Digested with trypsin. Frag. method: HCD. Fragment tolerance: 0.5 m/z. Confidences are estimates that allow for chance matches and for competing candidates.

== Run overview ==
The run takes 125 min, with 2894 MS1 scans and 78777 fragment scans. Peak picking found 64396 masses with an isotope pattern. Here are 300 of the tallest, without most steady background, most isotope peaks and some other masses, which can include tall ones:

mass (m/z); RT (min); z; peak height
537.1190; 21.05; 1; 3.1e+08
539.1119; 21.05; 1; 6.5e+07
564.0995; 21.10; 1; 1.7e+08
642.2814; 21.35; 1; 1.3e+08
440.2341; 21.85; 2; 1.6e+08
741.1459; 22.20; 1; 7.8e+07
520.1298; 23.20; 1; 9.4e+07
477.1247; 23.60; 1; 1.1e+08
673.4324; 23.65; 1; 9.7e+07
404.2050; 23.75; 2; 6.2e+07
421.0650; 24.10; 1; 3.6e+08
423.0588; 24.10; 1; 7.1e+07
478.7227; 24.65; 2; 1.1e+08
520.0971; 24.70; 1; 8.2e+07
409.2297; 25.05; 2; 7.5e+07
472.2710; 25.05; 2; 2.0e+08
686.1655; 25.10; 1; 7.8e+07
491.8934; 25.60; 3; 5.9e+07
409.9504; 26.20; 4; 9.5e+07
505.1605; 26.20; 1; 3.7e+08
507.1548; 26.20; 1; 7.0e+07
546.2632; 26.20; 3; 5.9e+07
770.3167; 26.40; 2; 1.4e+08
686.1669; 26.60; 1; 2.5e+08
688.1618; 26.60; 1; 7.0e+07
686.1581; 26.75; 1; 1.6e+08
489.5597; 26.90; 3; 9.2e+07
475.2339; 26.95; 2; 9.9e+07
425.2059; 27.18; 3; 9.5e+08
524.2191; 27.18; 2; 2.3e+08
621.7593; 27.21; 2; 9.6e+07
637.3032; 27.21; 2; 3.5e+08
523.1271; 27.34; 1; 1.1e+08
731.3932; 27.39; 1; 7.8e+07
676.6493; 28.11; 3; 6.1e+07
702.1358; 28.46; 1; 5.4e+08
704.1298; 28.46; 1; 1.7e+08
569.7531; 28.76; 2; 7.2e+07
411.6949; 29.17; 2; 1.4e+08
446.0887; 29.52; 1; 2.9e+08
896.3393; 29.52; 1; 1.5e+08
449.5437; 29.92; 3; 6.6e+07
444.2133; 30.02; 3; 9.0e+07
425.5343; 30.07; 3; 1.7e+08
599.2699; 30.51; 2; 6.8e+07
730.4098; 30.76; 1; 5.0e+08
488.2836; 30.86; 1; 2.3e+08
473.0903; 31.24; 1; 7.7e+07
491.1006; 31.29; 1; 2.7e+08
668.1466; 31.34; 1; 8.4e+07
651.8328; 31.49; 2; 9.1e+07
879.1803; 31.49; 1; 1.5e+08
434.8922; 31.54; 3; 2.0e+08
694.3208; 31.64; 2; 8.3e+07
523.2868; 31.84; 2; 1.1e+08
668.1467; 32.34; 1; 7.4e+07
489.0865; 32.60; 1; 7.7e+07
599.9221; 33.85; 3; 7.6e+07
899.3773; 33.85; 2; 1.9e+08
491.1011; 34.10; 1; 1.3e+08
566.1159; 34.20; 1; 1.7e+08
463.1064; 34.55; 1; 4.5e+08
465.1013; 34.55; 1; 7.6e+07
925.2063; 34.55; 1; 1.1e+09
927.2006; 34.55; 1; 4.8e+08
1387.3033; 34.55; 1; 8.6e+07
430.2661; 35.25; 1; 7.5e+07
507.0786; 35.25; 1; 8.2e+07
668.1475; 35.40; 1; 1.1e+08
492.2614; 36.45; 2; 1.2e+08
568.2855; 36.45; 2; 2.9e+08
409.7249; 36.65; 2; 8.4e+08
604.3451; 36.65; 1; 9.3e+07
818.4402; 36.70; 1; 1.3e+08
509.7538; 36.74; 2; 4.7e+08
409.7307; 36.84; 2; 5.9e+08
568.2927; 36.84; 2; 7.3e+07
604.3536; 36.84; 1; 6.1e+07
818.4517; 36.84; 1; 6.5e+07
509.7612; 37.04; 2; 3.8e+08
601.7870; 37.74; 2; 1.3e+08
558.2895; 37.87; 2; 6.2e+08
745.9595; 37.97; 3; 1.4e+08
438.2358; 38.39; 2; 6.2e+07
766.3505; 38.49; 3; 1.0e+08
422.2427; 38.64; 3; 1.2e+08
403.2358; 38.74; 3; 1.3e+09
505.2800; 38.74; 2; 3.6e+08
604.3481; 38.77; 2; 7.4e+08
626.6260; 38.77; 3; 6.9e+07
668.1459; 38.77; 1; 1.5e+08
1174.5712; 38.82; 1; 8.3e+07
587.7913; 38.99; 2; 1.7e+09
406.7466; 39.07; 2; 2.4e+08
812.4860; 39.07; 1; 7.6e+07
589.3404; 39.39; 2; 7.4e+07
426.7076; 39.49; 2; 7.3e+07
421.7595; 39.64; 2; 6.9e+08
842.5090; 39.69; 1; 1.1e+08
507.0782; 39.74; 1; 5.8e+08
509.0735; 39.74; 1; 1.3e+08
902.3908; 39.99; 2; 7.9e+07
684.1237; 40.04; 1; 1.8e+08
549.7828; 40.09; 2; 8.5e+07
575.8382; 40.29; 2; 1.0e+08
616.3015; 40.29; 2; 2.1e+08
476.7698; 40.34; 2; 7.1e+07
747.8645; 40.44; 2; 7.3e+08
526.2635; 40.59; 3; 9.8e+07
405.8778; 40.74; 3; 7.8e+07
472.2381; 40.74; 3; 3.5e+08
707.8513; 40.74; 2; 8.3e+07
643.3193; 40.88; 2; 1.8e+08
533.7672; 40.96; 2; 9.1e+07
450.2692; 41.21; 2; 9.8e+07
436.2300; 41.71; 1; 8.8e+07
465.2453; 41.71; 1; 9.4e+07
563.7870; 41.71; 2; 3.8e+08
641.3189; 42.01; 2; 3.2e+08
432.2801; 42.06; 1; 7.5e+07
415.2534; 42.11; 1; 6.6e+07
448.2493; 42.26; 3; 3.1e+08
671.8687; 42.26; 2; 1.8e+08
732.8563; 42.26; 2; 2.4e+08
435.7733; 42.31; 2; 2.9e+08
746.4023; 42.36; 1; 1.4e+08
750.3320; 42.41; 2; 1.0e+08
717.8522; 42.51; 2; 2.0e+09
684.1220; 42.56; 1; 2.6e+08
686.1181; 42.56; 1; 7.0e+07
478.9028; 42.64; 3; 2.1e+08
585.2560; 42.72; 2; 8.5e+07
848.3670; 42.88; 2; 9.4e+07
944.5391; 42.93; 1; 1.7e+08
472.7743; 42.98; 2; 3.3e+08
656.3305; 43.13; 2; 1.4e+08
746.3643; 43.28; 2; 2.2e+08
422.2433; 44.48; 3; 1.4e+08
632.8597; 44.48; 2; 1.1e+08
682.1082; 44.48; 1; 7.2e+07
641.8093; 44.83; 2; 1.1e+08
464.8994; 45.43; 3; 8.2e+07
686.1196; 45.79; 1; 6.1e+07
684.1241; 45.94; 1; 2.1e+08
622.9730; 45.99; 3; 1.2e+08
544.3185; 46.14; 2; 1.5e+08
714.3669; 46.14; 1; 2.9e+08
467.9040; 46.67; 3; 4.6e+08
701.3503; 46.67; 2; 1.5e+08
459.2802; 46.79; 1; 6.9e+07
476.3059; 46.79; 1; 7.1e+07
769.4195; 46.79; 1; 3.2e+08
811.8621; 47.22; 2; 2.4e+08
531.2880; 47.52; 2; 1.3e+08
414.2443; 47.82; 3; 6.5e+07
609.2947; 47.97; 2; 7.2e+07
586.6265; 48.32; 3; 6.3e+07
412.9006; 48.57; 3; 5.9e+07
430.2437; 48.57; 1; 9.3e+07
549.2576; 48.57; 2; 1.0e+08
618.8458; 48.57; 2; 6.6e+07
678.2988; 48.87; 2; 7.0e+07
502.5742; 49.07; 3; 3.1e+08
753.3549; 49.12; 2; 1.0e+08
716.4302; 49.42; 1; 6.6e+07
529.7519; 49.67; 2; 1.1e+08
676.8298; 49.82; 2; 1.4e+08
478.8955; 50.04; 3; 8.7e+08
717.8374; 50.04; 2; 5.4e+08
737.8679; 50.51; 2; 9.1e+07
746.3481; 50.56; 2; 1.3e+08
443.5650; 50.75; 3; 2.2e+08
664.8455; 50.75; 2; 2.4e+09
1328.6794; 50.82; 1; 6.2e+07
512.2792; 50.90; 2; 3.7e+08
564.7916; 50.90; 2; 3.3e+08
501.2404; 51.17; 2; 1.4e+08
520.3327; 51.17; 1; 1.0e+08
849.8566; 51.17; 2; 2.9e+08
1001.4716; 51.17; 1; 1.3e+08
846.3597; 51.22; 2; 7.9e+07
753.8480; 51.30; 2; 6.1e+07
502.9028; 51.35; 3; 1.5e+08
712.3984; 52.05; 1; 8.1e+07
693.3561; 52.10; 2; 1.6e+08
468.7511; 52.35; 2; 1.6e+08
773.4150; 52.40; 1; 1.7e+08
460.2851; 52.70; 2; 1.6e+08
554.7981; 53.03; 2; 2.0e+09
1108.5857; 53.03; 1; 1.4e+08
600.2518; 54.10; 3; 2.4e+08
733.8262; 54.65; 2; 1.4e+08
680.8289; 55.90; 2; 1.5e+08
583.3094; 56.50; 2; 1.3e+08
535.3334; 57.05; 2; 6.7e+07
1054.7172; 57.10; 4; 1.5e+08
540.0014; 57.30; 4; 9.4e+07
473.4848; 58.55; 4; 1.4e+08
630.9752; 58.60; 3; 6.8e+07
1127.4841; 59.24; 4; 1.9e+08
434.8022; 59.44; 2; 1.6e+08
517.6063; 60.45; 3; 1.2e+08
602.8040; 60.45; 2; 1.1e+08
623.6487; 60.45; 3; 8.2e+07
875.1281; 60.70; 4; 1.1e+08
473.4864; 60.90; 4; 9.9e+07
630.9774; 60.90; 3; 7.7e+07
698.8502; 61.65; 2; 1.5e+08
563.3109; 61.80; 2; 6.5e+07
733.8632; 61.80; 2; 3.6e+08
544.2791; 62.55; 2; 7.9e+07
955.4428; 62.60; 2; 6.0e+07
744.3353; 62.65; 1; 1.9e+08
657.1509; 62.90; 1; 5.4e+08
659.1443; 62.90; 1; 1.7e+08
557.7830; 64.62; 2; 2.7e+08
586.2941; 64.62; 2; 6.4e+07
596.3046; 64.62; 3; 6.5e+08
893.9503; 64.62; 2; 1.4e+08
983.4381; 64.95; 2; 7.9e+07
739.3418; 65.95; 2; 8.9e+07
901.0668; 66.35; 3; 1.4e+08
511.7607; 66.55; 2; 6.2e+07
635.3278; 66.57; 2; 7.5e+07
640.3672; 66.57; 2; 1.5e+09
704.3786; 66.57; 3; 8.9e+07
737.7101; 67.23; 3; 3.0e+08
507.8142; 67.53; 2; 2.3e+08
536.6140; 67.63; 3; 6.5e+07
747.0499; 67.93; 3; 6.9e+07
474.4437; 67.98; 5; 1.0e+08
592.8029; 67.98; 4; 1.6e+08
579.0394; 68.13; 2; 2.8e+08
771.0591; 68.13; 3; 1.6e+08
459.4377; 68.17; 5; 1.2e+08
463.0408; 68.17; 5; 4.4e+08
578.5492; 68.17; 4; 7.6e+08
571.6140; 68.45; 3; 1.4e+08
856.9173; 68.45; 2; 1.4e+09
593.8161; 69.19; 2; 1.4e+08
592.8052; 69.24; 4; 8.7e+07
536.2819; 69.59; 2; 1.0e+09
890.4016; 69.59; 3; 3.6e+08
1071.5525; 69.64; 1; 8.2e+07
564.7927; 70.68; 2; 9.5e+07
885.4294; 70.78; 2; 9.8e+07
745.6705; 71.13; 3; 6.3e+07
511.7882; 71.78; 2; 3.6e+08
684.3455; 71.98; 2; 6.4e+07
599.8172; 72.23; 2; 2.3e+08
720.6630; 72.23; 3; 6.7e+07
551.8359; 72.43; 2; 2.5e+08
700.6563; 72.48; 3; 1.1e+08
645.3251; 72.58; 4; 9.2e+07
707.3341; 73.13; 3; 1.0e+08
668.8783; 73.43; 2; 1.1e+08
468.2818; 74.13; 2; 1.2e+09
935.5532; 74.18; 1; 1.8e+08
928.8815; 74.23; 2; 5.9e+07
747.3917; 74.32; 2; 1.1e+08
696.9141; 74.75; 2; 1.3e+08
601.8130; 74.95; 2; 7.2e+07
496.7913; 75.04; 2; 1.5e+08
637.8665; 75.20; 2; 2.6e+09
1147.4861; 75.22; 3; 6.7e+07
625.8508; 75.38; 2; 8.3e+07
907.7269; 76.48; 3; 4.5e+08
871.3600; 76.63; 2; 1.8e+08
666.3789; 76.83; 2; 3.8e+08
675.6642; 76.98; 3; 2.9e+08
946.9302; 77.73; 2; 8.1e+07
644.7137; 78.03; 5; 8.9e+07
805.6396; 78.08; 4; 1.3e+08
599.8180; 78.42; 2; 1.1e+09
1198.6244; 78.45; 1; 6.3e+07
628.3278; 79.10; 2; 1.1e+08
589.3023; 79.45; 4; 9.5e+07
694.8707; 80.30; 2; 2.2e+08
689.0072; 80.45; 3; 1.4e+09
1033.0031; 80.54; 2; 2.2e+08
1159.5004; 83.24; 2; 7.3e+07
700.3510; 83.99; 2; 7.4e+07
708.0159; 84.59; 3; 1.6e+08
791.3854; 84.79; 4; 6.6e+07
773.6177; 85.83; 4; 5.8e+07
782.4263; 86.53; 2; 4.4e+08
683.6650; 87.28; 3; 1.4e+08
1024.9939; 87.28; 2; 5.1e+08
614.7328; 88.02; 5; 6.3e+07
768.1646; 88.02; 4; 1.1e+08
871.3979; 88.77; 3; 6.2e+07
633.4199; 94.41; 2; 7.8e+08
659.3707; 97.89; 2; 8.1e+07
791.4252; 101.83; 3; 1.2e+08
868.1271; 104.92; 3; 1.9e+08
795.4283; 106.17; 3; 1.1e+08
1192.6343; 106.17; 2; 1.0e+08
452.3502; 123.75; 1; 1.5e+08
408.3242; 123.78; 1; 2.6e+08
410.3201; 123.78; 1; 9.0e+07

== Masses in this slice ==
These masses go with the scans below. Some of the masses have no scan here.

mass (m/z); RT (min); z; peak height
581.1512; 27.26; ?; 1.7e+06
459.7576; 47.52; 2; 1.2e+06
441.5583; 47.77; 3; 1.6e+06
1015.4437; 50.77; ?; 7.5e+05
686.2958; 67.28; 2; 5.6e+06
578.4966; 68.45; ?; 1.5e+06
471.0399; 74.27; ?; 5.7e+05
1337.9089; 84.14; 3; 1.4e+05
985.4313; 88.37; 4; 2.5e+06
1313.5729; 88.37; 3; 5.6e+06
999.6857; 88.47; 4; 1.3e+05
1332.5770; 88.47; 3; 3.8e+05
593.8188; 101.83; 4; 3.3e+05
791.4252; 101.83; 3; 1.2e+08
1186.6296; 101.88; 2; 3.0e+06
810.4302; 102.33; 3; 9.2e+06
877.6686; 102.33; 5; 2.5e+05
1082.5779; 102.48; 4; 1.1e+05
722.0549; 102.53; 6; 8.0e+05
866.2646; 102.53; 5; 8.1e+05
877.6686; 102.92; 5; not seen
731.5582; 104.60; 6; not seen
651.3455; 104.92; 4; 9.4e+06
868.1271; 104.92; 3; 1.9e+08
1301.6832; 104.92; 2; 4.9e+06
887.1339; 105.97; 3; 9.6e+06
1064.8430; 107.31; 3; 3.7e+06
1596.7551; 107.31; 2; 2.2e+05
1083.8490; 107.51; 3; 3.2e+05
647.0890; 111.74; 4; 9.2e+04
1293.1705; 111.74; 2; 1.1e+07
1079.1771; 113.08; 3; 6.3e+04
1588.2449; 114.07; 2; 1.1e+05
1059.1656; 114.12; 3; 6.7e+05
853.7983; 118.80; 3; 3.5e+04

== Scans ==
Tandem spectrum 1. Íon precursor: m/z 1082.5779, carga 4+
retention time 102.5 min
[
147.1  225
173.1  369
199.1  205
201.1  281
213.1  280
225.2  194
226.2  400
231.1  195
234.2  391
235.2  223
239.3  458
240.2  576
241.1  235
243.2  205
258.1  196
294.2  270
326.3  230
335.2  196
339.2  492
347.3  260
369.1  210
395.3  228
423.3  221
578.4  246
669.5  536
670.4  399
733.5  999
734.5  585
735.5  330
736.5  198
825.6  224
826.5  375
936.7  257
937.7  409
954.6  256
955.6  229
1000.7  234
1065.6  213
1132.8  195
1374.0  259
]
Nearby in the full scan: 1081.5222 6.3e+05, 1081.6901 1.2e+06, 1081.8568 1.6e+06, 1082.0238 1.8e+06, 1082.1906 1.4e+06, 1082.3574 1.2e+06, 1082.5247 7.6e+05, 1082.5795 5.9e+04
ID: LLSHSLLVTLAC[+57.0215]HHPSDFTPAVHASLDKFLANVSTVLTSK, tentative
Fragment matches:
- y21 3+, 733.5
- b4 2+, 226.2
- y2, 234.2
- b6 2+, 326.3
- y1, 147.1
- a4 or b8-H2O 2+, 423.3
- b19 2+, 1065.6
- a2, 199.1
- y3, 335.2
- y11, 1132.8

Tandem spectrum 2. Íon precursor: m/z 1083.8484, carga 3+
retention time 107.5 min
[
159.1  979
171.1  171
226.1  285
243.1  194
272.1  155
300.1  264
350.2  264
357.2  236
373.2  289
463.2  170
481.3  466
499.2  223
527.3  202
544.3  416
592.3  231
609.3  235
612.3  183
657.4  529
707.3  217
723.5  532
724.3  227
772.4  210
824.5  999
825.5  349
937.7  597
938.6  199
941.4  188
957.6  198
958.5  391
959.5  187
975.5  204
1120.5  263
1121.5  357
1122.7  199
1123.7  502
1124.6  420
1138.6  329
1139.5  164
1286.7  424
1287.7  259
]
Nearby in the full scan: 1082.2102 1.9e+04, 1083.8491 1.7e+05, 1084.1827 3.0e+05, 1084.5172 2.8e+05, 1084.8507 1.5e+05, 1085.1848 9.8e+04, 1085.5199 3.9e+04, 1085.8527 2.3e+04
ID: no confident match

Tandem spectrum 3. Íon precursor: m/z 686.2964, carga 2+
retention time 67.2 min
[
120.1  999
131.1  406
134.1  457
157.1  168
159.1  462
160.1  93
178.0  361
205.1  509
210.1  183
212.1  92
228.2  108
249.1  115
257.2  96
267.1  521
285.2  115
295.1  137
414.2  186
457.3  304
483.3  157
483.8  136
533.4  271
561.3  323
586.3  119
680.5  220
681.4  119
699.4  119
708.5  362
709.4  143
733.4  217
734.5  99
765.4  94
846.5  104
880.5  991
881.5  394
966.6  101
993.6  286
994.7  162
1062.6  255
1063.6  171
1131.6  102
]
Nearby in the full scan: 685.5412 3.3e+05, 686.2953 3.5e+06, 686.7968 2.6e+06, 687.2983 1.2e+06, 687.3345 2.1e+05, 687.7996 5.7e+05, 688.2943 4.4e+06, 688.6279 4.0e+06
ID: FFEHFGDLSSAD, firm
Fragment matches:
- b7, 880.5
- a2, 267.1
- y2, 205.1
- y1, 134.1
- b7 13C, 881.5
- b5, 708.5
- b4, 561.3
- b8, 993.6
- a4, 533.4
- b9-H2O, 1062.6
- a5, 680.5
- b9-H2O 13C, 1063.6
- b8 13C, 994.7
- b5 13C, 709.4
- b2, 295.1
- b6, 765.4

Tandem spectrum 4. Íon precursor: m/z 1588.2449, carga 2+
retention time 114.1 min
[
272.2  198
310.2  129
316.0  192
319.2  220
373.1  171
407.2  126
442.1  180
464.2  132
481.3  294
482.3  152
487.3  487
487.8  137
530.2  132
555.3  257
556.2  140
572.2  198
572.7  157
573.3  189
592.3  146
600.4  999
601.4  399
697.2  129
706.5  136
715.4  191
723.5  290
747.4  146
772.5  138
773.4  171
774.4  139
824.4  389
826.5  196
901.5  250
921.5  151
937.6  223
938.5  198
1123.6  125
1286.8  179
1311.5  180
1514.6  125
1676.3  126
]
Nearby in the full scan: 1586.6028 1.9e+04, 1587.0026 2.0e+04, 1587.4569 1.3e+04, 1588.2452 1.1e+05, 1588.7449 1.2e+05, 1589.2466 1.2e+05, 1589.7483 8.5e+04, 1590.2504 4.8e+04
ID: [-17.0265]-QGFGNIDGEYWLGLENIYWLTNQGNYK, firm
Fragment matches:
- b6, 600.4
- b5, 487.3
- b6 13C, 601.4
- y7, 824.4
- y4, 481.3
- y6, 723.5
- b9, 901.5
- y8, 937.6
- a6, 572.2
- b3, 316.0
- b7, 715.4
- y10, 1286.8
- b4, 373.1
- y5-NH3, 592.3
- b8, 772.5
- y6-NH3, 706.5
- y4-NH3, 464.2
- b7-H2O, 697.2
- y2, 310.2
- y3-NH3, 407.2
- y9, 1123.6

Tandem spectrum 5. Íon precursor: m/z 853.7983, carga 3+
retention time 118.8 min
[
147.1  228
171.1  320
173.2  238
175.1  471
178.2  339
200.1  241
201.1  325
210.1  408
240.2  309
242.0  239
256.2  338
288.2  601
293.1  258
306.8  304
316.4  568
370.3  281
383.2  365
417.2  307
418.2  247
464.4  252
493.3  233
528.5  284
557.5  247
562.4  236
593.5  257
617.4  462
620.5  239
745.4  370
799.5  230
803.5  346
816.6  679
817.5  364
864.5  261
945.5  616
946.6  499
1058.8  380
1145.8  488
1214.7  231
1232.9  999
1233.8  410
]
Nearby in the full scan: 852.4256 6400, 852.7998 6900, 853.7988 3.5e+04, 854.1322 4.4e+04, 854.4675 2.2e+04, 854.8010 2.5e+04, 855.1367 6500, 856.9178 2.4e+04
ID: YAAQLQQIQGLISSIEAQLSELR, firm
Fragment matches:
- y11, 1232.9
- y7, 816.6
- y8, 945.5
- y2, 288.2
- y10, 1145.8
- y1, 175.1
- y5, 617.4
- y11 13C, 1233.8
- y9, 1058.8
- y6, 745.4
- y7 13C, 817.5
- b7, 803.5
- y3, 417.2
- b11, 1214.7

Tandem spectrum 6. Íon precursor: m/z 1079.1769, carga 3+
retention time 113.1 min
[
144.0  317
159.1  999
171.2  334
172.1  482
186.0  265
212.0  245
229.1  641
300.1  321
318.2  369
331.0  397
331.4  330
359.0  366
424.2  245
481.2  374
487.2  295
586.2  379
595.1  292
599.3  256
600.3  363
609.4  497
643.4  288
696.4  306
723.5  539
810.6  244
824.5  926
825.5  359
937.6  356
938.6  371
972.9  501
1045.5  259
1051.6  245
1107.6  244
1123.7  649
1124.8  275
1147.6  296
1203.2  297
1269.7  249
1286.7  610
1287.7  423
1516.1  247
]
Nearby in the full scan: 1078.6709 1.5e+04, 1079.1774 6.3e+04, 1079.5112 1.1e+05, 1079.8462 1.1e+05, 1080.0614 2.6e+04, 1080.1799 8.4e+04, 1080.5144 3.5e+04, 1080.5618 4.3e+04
ID: unknown

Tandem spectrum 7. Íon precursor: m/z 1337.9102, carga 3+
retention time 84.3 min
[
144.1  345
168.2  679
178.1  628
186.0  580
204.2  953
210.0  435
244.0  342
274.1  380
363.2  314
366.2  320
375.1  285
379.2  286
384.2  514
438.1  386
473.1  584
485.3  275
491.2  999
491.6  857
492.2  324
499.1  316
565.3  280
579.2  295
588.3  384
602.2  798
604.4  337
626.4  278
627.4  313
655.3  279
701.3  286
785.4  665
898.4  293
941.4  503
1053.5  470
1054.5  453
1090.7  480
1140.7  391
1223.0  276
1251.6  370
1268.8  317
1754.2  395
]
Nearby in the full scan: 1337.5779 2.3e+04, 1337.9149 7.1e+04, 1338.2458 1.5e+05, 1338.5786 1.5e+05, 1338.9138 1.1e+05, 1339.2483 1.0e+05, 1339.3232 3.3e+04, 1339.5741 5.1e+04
ID: [+57.0215]-ADPSAQTGIC[+57.0215]M[+15.9949]AVEGDNC[+57.0215]VFDGVIYQSGETFQPSC[+57.0215]K, tentative
Fragment matches:
- y4, 491.2
- b8, 785.4
- y9, 1053.5
- y10, 1140.7
- b2, 244.0
- y11, 1268.8
- b5, 499.1
- b6, 627.4
- b9, 898.4

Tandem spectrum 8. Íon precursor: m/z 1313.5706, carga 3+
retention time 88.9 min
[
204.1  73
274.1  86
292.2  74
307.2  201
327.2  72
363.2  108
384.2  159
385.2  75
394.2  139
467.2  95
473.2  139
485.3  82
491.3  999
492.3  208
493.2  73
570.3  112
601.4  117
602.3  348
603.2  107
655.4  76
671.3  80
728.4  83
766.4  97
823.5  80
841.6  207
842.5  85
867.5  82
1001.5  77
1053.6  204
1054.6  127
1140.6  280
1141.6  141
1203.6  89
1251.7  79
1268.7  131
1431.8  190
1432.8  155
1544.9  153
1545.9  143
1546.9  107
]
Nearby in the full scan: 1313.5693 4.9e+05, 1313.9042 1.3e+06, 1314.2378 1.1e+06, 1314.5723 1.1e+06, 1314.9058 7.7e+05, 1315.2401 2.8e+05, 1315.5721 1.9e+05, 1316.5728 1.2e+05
ID: ADPSAQTGIC[+57.0215]MAVEGDNC[+57.0215]VFDGVIYQSGETFQPSC[+57.0215]K, good
Fragment matches:
- y4, 491.3
- y5-NH3 or b12 2+, 602.3
- y10, 1140.6
- y4 13C, 492.3
- b9, 841.6
- y9, 1053.6
- y2, 307.2
- y12 or b14, 1431.8
- y13, 1544.9
- y13 13C, 1545.9
- y10 13C, 1141.6
- y4-H2O, 473.2
- y3, 394.2
- y11, 1268.7
- y9 13C, 1054.6
- y5-H2O, 601.4
- b6, 570.3
- y6, 766.4
- b12, 1203.6
- b9 13C, 842.5
- b8, 728.4
- y7, 867.5
- b9-H2O, 823.5
- b7, 671.3
- y11-NH3, 1251.7
- b10, 1001.5

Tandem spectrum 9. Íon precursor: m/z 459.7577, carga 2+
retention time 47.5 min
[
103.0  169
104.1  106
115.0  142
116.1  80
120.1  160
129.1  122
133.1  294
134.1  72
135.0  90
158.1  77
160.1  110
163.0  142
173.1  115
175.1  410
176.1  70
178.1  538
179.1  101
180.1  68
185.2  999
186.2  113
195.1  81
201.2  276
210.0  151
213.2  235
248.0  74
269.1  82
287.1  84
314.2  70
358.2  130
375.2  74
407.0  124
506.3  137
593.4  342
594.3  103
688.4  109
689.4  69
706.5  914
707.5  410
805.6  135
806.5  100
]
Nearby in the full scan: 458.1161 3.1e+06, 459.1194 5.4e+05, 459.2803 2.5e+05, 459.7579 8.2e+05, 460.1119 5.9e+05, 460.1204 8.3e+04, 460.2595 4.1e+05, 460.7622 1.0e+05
ID: LVLSMAER, firm
Fragment matches:
- a2, 185.2
- y6, 706.5
- y1, 175.1
- y6 13C, 707.5
- y5, 593.4
- b2, 213.2
- y4, 506.3
- y7, 805.6
- y3-NH3, 358.2
- y6-H2O, 688.4
- Imm-M, 104.1
- y5 13C, 594.3
- y2-NH3, 287.1
- y1-NH3, 158.1
- y3, 375.2

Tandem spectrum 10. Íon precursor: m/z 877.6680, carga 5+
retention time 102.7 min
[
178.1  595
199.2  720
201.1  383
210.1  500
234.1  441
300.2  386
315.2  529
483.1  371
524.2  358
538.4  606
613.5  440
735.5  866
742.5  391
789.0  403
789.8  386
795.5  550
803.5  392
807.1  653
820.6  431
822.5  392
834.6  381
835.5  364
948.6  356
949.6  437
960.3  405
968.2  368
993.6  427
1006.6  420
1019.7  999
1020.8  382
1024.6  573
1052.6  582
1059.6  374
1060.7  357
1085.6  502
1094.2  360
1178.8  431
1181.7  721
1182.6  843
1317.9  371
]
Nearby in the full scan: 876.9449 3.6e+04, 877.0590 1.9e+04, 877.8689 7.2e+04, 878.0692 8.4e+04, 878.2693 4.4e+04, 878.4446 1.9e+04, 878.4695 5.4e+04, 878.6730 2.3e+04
ID: LLSHSLLVTLAC[+57.0215]H[+57.0215]HPSDFTPAVHASLDKFLANVSTVLTSK, speculative / LLSHSLLVTLAC[+57.0215]HH[+57.0215]PSDFTPAVHASLDKFLANVSTVLTSK, speculative / LLSHSLLVTLAC[+57.0215]HHPSDFTPAVH[+57.0215]ASLDKFLANVSTVLTSK, speculative
Fragment matches (first sequence):
- y10, 1019.7
- y7, 735.5
- a2, 199.2
- b5, 538.4
- y2, 234.1
- b14 2+, 820.6
- y10 13C, 1020.8
- y8, 834.6
- b9 2+, 483.1
- b19 2+, 1094.2
- y9, 948.6

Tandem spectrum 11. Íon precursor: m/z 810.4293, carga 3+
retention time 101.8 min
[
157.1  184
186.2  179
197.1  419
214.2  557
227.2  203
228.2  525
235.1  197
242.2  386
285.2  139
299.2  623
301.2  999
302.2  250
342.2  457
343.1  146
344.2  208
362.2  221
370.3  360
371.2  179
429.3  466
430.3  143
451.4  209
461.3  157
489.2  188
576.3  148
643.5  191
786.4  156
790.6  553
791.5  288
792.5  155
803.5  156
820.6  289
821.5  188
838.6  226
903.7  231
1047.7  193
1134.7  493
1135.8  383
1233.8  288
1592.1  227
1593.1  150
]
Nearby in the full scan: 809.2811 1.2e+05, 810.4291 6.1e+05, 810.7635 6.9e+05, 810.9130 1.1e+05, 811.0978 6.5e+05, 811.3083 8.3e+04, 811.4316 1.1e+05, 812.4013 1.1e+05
ID: QLFSGGTFPEDFSILFTIKPK[+57.0215], speculative / QLFSGGTFPEDFSILFTIK[+57.0215]PK, speculative
Fragment matches (first sequence):
- y2, 301.2
- a2, 214.2
- y6, 790.6
- y3, 429.3
- b2, 242.2
- b15 2+ or b8-H2O, 820.6
- y10-NH3, 1233.8
- y6 13C, 791.5
- y7, 903.7
- y13, 1592.1
- b8, 838.6
- y5, 643.5
- y1-H2O, 186.2
- y13 13C, 1593.1
- y3 13C, 430.3

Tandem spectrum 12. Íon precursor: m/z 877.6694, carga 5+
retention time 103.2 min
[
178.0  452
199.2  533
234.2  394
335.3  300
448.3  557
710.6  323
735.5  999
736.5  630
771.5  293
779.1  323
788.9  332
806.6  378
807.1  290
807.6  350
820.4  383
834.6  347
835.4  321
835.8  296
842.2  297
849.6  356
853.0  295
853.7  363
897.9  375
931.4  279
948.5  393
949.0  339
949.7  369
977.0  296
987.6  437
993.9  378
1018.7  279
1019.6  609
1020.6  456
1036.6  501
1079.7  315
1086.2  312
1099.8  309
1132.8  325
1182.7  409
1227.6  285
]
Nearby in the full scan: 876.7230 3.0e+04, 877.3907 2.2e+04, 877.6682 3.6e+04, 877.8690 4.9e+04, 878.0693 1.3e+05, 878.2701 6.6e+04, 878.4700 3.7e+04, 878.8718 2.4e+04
ID: LLSH[+57.0215]SLLVTLAC[+57.0215]HHPSDFTPAVHASLDKFLANVSTVLTSK, speculative / LLSHSLLVTLAC[+57.0215]H[+57.0215]HPSDFTPAVHASLDKFLANVSTVLTSK, speculative / LLSHSLLVTLAC[+57.0215]HH[+57.0215]PSDFTPAVHASLDKFLANVSTVLTSK, speculative
Fragment matches (first sequence):
- y7, 735.5
- y10, 1019.6
- y4, 448.3
- a2, 199.2
- y10 13C, 1020.6
- y2, 234.2
- y9, 948.5
- b14 2+, 820.4
- y8, 834.6
- y11, 1132.8
- y21 2+, 1099.8
- y3, 335.3
- b22 2+, 1227.6
- y9-NH3, 931.4

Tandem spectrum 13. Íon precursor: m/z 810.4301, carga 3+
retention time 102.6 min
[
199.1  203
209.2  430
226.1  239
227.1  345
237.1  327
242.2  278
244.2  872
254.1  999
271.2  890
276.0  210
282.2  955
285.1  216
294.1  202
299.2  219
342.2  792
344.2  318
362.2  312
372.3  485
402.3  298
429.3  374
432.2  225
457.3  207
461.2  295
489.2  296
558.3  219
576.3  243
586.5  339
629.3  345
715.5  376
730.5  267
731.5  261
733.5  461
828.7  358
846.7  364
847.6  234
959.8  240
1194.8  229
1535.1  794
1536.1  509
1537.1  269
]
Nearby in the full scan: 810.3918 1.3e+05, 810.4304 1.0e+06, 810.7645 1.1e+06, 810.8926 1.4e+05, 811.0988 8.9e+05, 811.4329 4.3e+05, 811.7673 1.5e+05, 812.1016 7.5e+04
ID: [+57.0215]-QLFSGGTFPEDFSILFTIKPK, speculative
Fragment matches:
- b2-NH3, 282.2
- a2, 271.2
- y2, 244.2
- y13, 1535.1
- y13 13C, 1536.1
- y3, 372.3
- y6, 733.5
- y6-H2O, 715.5
- b3-NH3, 429.3
- y7, 846.7
- b6-H2O, 629.3
- y5, 586.5
- b7-H2O, 730.5
- y8, 959.8
- y2-H2O, 226.1
- y7 13C, 847.6
- b2, 299.2
- y5 2+, 294.1

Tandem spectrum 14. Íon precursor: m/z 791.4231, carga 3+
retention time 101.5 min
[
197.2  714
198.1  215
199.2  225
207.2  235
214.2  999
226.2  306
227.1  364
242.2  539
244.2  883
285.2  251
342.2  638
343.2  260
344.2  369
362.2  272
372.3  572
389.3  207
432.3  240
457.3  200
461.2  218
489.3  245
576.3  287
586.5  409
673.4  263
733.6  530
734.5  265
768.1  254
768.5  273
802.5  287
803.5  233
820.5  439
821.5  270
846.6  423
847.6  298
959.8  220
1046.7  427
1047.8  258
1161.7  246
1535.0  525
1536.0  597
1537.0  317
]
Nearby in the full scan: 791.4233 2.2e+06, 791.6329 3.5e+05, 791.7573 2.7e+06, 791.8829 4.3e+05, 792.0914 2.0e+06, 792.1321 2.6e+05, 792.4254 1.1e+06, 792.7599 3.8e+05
ID: QLFSGGTFPEDFSILFTIKPK, firm
Fragment matches:
- a2, 214.2
- y2, 244.2
- y13 13C, 1536.0
- y3, 372.3
- b2, 242.2
- y6, 733.6
- y13, 1535.0
- b15 2+ or b8-H2O, 820.5
- y9, 1046.7
- y7, 846.6
- y5, 586.5
- y2-H2O, 226.2
- y7 13C, 847.6
- y6 13C, 734.5
- b7-H2O, 673.4
- y9 13C, 1047.8
- y13 2+, 768.1
- b11-H2O, 1161.7
- y8, 959.8
- b3, 389.3

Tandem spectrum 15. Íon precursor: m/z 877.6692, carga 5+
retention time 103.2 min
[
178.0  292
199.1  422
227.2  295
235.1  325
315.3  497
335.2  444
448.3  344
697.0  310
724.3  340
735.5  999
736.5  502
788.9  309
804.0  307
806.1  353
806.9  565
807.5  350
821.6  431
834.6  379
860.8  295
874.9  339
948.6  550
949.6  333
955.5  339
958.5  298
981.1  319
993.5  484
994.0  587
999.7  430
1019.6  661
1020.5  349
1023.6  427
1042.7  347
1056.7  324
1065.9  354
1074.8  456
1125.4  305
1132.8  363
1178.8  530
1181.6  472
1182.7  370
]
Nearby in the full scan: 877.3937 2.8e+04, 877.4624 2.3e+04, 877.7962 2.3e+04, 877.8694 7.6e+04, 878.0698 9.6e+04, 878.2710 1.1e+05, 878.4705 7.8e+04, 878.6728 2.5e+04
ID: LLSH[+57.0215]SLLVTLAC[+57.0215]HHPSDFTPAVHASLDKFLANVSTVLTSK, speculative
Fragment matches:
- y7, 735.5
- y10, 1019.6
- y9, 948.6
- y7 13C, 736.5
- b27 3+, 993.5
- y3, 335.2
- b7, 821.6
- y8, 834.6
- y11, 1132.8
- y10 13C, 1020.5
- y4, 448.3
- y9 13C, 949.6
- b2, 227.2

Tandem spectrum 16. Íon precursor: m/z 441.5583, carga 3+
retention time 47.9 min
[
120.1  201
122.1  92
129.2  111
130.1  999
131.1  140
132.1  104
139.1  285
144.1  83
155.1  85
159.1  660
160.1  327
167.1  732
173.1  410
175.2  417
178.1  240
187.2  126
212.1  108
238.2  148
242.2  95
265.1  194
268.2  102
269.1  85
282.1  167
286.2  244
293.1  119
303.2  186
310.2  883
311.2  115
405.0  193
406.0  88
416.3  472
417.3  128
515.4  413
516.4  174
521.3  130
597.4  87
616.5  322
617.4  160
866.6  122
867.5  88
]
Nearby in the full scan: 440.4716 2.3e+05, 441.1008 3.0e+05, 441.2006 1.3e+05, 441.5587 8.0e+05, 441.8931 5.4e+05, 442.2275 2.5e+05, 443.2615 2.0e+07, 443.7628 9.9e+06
ID: [+57.0215]-HDPGGWTVIQR, speculative / H[+57.0215]DPGGWTVIQR, speculative / HD[+57.0215]PGGWTVIQR, speculative
Fragment matches (first sequence):
- b2, 310.2
- a1, 167.1
- Imm-W, 159.1
- y3, 416.3
- y1, 175.2
- y4, 515.4
- y5, 616.5
- y2-NH3, 286.2
- b7 2+, 405.0
- y2, 303.2
- y4 13C, 516.4
- a2, 282.1
- y5 13C, 617.4
- b5, 521.3
- y3 13C, 417.3

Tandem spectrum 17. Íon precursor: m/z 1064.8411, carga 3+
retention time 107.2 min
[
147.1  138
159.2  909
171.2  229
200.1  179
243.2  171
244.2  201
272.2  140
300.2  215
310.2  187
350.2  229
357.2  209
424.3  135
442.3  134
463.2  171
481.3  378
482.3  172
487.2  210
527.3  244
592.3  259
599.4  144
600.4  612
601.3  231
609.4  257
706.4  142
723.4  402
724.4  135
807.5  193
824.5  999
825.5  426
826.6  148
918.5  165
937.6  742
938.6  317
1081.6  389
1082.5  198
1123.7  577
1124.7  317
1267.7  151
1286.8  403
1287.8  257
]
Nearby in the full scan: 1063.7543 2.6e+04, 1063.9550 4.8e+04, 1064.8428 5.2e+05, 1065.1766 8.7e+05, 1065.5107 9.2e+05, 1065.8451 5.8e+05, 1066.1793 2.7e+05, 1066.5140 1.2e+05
Relative to scan 4, this peptide measures about 17.03 Da heavier. The peaks in common include that scan's y2, y4, y6, y7, y8, y9 and y10. Moved by the same mass: scan 4's b9 to 918.5.
ID: QGFGNIDGEYWLGLENIYWLTNQGNYK, firm
Fragment matches:
- y7, 824.5
- Imm-W, 159.2
- y8, 937.6
- b6-NH3, 600.4
- y9, 1123.7
- y7 13C, 825.5
- y10, 1286.8
- y6, 723.4
- b10, 1081.6
- y4, 481.3
- y8 13C, 938.6
- y9 13C, 1124.7
- y5-NH3, 592.3
- y5, 609.4
- y10 13C, 1287.8
- b6-NH3 13C, 601.3
- b10 13C, 1082.5
- y7-NH3, 807.5
- y2, 310.2
- b9, 918.5
- b11, 1267.7
- b6-H2O, 599.4
- y6-NH3, 706.4
- y1, 147.1
- y3, 424.3
- y6 13C, 724.4

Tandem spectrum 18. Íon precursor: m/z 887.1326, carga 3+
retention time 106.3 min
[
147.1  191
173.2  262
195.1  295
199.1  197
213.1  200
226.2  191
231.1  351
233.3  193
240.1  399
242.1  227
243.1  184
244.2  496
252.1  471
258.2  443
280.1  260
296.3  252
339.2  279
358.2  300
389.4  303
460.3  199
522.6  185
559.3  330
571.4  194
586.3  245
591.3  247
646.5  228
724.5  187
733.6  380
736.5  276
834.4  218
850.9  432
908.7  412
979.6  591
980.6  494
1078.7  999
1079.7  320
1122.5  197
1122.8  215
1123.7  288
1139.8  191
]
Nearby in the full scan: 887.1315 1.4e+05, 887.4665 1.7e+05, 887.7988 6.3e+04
ID: [+57.0215]-QKPQITEEQLETVVADFSGLLEK, speculative / QK[+57.0215]PQITEEQLETVVADFSGLLEK, speculative / QKPQITE[+57.0215]EQLETVVADFSGLLEK, speculative / QKPQITEE[+57.0215]QLETVVADFSGLLEK, speculative
Fragment matches (first sequence):
- y10, 1078.7
- y9, 979.6
- y8, 908.7
- y5, 559.3
- y3, 389.4
- b6-NH3, 736.5
- b2-H2O, 296.3
- y6, 646.5
- y1, 147.1
- b9, 1139.8

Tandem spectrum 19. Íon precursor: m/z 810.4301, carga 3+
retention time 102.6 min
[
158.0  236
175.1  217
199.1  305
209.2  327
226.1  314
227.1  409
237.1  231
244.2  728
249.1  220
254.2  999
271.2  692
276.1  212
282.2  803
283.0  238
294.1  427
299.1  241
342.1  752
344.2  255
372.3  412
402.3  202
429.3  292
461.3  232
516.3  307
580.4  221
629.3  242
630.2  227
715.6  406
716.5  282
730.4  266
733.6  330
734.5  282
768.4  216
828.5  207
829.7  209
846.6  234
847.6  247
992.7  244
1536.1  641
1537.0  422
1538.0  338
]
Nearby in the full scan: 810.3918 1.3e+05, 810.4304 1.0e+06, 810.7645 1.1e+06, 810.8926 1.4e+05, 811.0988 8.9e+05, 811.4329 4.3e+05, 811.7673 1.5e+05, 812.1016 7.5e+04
ID: [+57.0215]-QLFSGGTFPEDFSILFTIKPK, speculative
Fragment matches:
- b2-NH3, 282.2
- y2, 244.2
- a2, 271.2
- y5 2+, 294.1
- y3, 372.3
- y6, 733.6
- y2-H2O, 226.1
- b4-NH3, 516.3
- b3-NH3, 429.3
- b7-H2O, 730.4
- y18 2+ or b9, 992.7
- b6-H2O, 629.3
- b2, 299.1
- a1, 158.0
- y7, 846.6
- y7-NH3, 829.7
- y7-H2O, 828.5

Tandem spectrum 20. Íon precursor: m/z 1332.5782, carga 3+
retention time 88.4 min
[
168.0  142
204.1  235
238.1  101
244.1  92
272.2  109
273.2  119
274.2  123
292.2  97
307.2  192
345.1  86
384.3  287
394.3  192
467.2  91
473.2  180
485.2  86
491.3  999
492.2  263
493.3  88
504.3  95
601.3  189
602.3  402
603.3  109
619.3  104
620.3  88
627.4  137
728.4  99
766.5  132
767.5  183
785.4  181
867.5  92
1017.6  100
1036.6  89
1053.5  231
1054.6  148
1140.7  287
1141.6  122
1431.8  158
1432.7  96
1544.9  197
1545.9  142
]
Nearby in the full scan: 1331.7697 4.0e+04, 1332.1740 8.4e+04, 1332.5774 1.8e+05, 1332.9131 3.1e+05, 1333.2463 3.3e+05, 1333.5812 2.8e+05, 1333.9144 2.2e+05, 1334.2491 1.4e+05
ID: [+57.0215]-ADPSAQTGIC[+57.0215]MAVEGDNC[+57.0215]VFDGVIYQSGETFQPSC[+57.0215]K, speculative
Fragment matches:
- y4, 491.3
- y5-NH3, 602.3
- y10, 1140.7
- y4 13C, 492.2
- y9, 1053.5
- y13, 1544.9
- y2, 307.2
- y3, 394.3
- y5-H2O, 601.3
- b8-H2O, 767.5
- b8, 785.4
- y4-H2O, 473.2
- y12, 1431.8
- y9 13C, 1054.6
- y13 13C, 1545.9
- b6, 627.4
- y6, 766.5
- y10 13C, 1141.6
- y5-NH3 13C, 603.3
- y5, 619.3
- b19 2+, 1017.6
- b7, 728.4
- y12 13C, 1432.7
- b2, 244.1
- y7, 867.5
- y9-NH3, 1036.6

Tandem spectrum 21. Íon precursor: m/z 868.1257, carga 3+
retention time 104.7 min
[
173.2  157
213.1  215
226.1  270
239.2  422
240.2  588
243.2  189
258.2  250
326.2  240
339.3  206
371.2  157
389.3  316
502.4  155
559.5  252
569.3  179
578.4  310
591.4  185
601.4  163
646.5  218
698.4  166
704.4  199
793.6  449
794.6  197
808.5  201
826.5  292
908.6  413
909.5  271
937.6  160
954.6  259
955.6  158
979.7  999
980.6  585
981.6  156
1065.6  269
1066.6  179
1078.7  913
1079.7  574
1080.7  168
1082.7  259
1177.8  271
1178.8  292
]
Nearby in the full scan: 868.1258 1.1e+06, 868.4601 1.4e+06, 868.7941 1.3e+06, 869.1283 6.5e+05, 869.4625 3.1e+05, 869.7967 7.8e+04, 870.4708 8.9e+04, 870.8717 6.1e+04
ID: QKPQITEEQLETVVADFSGLLEK, firm
Fragment matches:
- y9, 979.7
- y10, 1078.7
- b2-NH3, 240.2
- y9 13C, 980.6
- y10 13C, 1079.7
- y7, 793.6
- b2-H2O, 239.2
- y8, 908.6
- y3, 389.3
- b5-NH3, 578.4
- b10-NH3, 1178.8
- y11 or b10-H2O, 1177.8
- y8 13C, 909.5
- b9-NH3, 1065.6
- b9, 1082.7
- b8, 954.6
- y5, 559.5
- y2-H2O, 258.2
- y6, 646.5
- b7-NH3, 808.5
- y13 2+ or b12-H2O 2+, 704.4
- y7 13C, 794.6
- b9-NH3 13C, 1066.6
- b8-NH3, 937.6
- b8 13C, 955.6
- y4, 502.4

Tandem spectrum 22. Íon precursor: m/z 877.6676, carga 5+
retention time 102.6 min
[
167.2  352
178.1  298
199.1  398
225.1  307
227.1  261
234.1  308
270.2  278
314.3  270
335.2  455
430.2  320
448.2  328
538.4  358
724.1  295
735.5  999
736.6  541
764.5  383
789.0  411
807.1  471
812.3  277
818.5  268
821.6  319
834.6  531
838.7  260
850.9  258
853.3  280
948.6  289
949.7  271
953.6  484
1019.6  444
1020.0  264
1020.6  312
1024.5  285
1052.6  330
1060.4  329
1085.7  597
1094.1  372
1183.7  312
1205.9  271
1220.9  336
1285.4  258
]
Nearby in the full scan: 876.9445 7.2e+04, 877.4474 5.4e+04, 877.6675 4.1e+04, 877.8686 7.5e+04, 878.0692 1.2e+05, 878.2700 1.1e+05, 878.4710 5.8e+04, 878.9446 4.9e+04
ID: LLSHSLLVTLAC[+57.0215]H[+57.0215]HPSDFTPAVHASLDKFLANVSTVLTSK, speculative / LLSHSLLVTLAC[+57.0215]HH[+57.0215]PSDFTPAVHASLDKFLANVSTVLTSK, speculative
Fragment matches (first sequence):
- y7, 735.5
- y7 13C, 736.6
- y8, 834.6
- y3, 335.2
- y10, 1019.6
- a2, 199.1
- b7, 764.5
- b19 2+, 1094.1
- b5, 538.4
- y4, 448.2
- y2, 234.1
- y9, 948.6
- b3, 314.3
- y15 2+, 818.5
- b2, 227.1

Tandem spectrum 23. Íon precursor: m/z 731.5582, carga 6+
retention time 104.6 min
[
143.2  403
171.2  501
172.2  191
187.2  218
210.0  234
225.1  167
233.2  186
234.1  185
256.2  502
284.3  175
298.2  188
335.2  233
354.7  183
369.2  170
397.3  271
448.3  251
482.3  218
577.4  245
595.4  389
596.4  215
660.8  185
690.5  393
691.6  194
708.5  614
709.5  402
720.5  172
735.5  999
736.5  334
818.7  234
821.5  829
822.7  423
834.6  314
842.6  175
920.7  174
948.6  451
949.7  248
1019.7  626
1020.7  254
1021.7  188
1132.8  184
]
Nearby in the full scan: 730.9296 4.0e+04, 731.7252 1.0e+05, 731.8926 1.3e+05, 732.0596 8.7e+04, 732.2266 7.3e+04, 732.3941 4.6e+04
ID: [+57.0215]-LLSHSLLVTLAC[+57.0215]HHPSDFTPAVHASLDKFLANVSTVLTSK, tentative
Fragment matches:
- y7, 735.5
- b7, 821.5
- y10, 1019.7
- b6, 708.5
- a2, 256.2
- b1, 171.2
- y9, 948.6
- b7 13C, 822.7
- a1, 143.2
- b6-H2O, 690.5
- b5, 595.4
- y7 13C, 736.5
- y8, 834.6
- y10 13C, 1020.7
- y4, 448.3
- y9 13C, 949.7
- b5-H2O, 577.4
- y15 2+, 818.7
- y3, 335.2
- b6-H2O 13C, 691.6
- b5 2+, 298.2
- y11, 1132.8
- b6 2+, 354.7
- b2, 284.3
- b8, 920.7

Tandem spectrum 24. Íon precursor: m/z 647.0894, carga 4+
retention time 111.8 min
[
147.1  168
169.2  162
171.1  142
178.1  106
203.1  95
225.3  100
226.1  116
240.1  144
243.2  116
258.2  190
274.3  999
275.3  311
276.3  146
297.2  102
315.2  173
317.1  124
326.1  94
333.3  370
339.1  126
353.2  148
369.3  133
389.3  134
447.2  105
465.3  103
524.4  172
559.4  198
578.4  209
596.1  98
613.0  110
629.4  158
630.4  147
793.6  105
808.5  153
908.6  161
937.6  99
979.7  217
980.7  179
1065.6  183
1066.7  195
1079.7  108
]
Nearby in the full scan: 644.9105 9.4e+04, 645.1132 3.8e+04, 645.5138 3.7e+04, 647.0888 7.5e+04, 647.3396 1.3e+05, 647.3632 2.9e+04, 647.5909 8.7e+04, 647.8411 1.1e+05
Against scan 21, this peptide measures about 17.03 Da lighter. Shared peaks include that scan's y3, y5, y7, y8 and y9. Shifted by that mass: scan 21's b8 to 937.6, b9 to 1065.6.
ID: [-17.0265]-QKPQITEEQLETVVADFSGLLEK, firm
Fragment matches:
- y9, 979.7
- b5, 578.4
- y5, 559.4
- y2-H2O, 258.2
- b9, 1065.6
- y1, 147.1
- b3 2+, 169.2
- y8, 908.6
- b7, 808.5
- y2, 276.3
- b2, 240.1
- y3, 389.3
- y7, 793.6
- b4, 465.3
- b8, 937.6

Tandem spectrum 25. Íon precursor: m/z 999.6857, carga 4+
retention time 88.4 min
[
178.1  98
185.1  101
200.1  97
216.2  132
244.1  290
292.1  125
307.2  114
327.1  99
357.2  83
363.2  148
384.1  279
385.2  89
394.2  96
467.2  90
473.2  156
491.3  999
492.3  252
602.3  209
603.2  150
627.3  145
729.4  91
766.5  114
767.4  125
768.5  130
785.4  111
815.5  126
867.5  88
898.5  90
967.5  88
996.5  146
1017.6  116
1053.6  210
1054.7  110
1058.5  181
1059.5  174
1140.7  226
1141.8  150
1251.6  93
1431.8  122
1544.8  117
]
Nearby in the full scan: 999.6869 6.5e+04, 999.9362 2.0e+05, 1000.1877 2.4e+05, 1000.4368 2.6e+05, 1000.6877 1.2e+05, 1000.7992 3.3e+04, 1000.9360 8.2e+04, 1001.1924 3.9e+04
ID: [+57.0215]-ADPSAQTGIC[+57.0215]MAVEGDNC[+57.0215]VFDGVIYQSGETFQPSC[+57.0215]K, speculative
Fragment matches:
- y4, 491.3
- b2, 244.1
- y4 13C, 492.3
- y10, 1140.7
- y9, 1053.6
- y5-NH3, 602.3
- b10, 1058.5
- y4-H2O, 473.2
- y10 13C, 1141.8
- y8, 996.5
- b6, 627.3
- a2, 216.2
- b8-NH3, 768.5
- b8-H2O, 767.4
- y12, 1431.8
- y13, 1544.8
- b19 2+, 1017.6
- y2, 307.2
- y6, 766.5
- b8, 785.4
- y9 13C, 1054.7
- y3, 394.2
- y11-NH3, 1251.6
- b9, 898.5
- y7, 867.5

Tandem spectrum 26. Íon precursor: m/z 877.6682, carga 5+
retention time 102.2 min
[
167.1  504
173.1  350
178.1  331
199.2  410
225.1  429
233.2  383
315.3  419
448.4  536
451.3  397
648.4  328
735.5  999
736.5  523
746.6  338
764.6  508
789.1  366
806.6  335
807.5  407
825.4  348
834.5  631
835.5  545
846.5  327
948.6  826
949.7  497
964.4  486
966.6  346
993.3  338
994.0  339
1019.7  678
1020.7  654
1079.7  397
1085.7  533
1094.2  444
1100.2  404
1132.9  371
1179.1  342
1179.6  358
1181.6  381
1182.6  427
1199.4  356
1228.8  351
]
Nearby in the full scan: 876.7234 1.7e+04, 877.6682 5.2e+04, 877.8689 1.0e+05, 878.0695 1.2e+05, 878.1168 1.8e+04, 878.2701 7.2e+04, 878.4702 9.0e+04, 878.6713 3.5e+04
ID: LLSHSLLVTLAC[+57.0215]HHPSDFTPAVH[+57.0215]ASLDKFLANVSTVLTSK, speculative / LLSHSLLVTLAC[+57.0215]H[+57.0215]HPSDFTPAVHASLDKFLANVSTVLTSK, speculative / LLSHSLLVTLAC[+57.0215]HH[+57.0215]PSDFTPAVHASLDKFLANVSTVLTSK, speculative
Fragment matches (first sequence):
- y7, 735.5
- y9, 948.6
- y10, 1019.7
- y8, 834.5
- y4, 448.4
- y7 13C, 736.5
- b7, 764.6
- y9 13C, 949.7
- a2, 199.2
- y20 2+, 1079.7
- b4, 451.3
- b22 2+, 1199.4
- y22 2+, 1179.1
- y6, 648.4

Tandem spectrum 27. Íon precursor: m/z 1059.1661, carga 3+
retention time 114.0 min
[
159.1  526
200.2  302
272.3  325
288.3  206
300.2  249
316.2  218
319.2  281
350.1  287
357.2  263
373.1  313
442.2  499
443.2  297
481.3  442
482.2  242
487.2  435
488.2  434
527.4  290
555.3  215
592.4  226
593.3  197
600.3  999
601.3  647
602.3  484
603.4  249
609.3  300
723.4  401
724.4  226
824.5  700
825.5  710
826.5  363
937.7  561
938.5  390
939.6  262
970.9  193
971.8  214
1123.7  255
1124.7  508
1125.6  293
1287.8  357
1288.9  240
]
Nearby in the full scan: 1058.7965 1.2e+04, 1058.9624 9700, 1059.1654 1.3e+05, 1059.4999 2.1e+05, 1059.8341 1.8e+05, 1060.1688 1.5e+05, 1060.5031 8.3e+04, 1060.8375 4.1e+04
ID: QGFGNIDGEYWLGLEN[-17.0265]IYWLTNQGNYK, speculative / QGFGN[-17.0265]IDGEYWLGLENIYWLTNQGNYK, speculative
Fragment matches (first sequence):
- b6-NH3, 600.3
- y7, 824.5
- y8, 937.7
- Imm-W, 159.1
- y4, 481.3
- y6, 723.4
- y8 13C, 938.5
- y5, 609.3
- y9, 1123.7
- y5-NH3, 592.4
- y6 13C, 724.4
- b3-NH3, 316.2

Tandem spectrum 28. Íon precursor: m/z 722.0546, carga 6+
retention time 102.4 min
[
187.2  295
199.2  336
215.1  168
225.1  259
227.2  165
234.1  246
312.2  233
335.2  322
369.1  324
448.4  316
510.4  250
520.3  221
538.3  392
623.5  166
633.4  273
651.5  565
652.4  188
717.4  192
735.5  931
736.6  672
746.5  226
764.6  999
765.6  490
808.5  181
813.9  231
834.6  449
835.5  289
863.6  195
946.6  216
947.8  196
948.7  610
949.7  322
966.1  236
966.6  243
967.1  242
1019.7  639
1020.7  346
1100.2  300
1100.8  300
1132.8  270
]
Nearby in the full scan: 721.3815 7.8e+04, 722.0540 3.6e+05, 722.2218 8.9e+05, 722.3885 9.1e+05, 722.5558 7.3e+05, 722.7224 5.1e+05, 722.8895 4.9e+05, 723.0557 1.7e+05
ID: LLSHSLLVTLAC[+57.0215]HHPSDFTPAVHASLDKFLANVSTVLTSK, good
Fragment matches:
- b7, 764.6
- y7, 735.5
- y10, 1019.7
- y9, 948.7
- b6, 651.5
- b7 13C, 765.6
- y8, 834.6
- b5, 538.3
- y10 13C, 1020.7
- a2, 199.2
- y3, 335.2
- y9 13C, 949.7
- y4, 448.4
- y8 13C, 835.5
- b6-H2O, 633.4
- y11, 1132.8
- y10 2+ or a5, 510.4
- y2, 234.1
- y18 2+, 966.1
- b7-H2O, 746.5
- b5-H2O, 520.3
- b9-H2O, 946.6
- b8, 863.6
- y7-H2O, 717.4
- b6 13C, 652.4
- a6, 623.5
- b2, 227.2

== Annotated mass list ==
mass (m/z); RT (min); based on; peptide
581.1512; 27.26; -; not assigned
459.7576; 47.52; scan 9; LVLSMAER
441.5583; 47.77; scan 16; [+57.0215]-HDPGGWTVIQR (only a guess)
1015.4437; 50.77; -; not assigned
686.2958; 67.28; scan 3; FFEHFGDLSSAD
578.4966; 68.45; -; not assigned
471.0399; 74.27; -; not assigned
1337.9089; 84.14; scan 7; [+57.0215]-ADPSAQTGIC[+57.0215]M[+15.9949]AVEGDNC[+57.0215]VFDGVIYQSGETFQPSC[+57.0215]K (only a guess)
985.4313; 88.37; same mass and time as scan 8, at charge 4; ADPSAQTGIC[+57.0215]MAVEGDNC[+57.0215]VFDGVIYQSGETFQPSC[+57.0215]K
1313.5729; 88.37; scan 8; ADPSAQTGIC[+57.0215]MAVEGDNC[+57.0215]VFDGVIYQSGETFQPSC[+57.0215]K
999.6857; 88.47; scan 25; [+57.0215]-ADPSAQTGIC[+57.0215]MAVEGDNC[+57.0215]VFDGVIYQSGETFQPSC[+57.0215]K (only a guess)
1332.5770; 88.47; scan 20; [+57.0215]-ADPSAQTGIC[+57.0215]MAVEGDNC[+57.0215]VFDGVIYQSGETFQPSC[+57.0215]K (only a guess)
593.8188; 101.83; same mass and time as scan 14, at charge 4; QLFSGGTFPEDFSILFTIKPK
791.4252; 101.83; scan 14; QLFSGGTFPEDFSILFTIKPK
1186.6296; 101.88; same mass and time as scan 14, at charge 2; QLFSGGTFPEDFSILFTIKPK
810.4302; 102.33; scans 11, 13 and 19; [+57.0215]-QLFSGGTFPEDFSILFTIKPK (only a guess)
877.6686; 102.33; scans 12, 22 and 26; LLSHSLLVTLAC[+57.0215]HHPSDFTPAVH[+57.0215]ASLDKFLANVSTVLTSK (only a guess)
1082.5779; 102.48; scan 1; LLSHSLLVTLAC[+57.0215]HHPSDFTPAVHASLDKFLANVSTVLTSK (uncertain)
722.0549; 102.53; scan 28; LLSHSLLVTLAC[+57.0215]HHPSDFTPAVHASLDKFLANVSTVLTSK
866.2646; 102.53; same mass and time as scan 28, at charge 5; LLSHSLLVTLAC[+57.0215]HHPSDFTPAVHASLDKFLANVSTVLTSK
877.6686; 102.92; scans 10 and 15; LLSH[+57.0215]SLLVTLAC[+57.0215]HHPSDFTPAVHASLDKFLANVSTVLTSK (only a guess)
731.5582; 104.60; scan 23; [+57.0215]-LLSHSLLVTLAC[+57.0215]HHPSDFTPAVHASLDKFLANVSTVLTSK (only a guess)
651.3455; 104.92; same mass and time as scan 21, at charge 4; QKPQITEEQLETVVADFSGLLEK
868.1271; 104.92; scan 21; QKPQITEEQLETVVADFSGLLEK
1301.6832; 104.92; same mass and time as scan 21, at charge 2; QKPQITEEQLETVVADFSGLLEK
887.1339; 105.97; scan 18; [+57.0215]-QKPQITEEQLETVVADFSGLLEK (only a guess)
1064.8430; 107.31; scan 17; QGFGNIDGEYWLGLENIYWLTNQGNYK
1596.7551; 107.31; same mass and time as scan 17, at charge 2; QGFGNIDGEYWLGLENIYWLTNQGNYK
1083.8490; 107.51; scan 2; not assigned
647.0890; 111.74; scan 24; [-17.0265]-QKPQITEEQLETVVADFSGLLEK
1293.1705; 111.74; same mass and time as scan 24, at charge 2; [-17.0265]-QKPQITEEQLETVVADFSGLLEK
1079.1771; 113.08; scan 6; not assigned
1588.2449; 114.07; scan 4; [-17.0265]-QGFGNIDGEYWLGLENIYWLTNQGNYK
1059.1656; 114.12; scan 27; QGFGNIDGEYWLGLEN[-17.0265]IYWLTNQGNYK (only a guess)
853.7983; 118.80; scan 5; YAAQLQQIQGLISSIEAQLSELR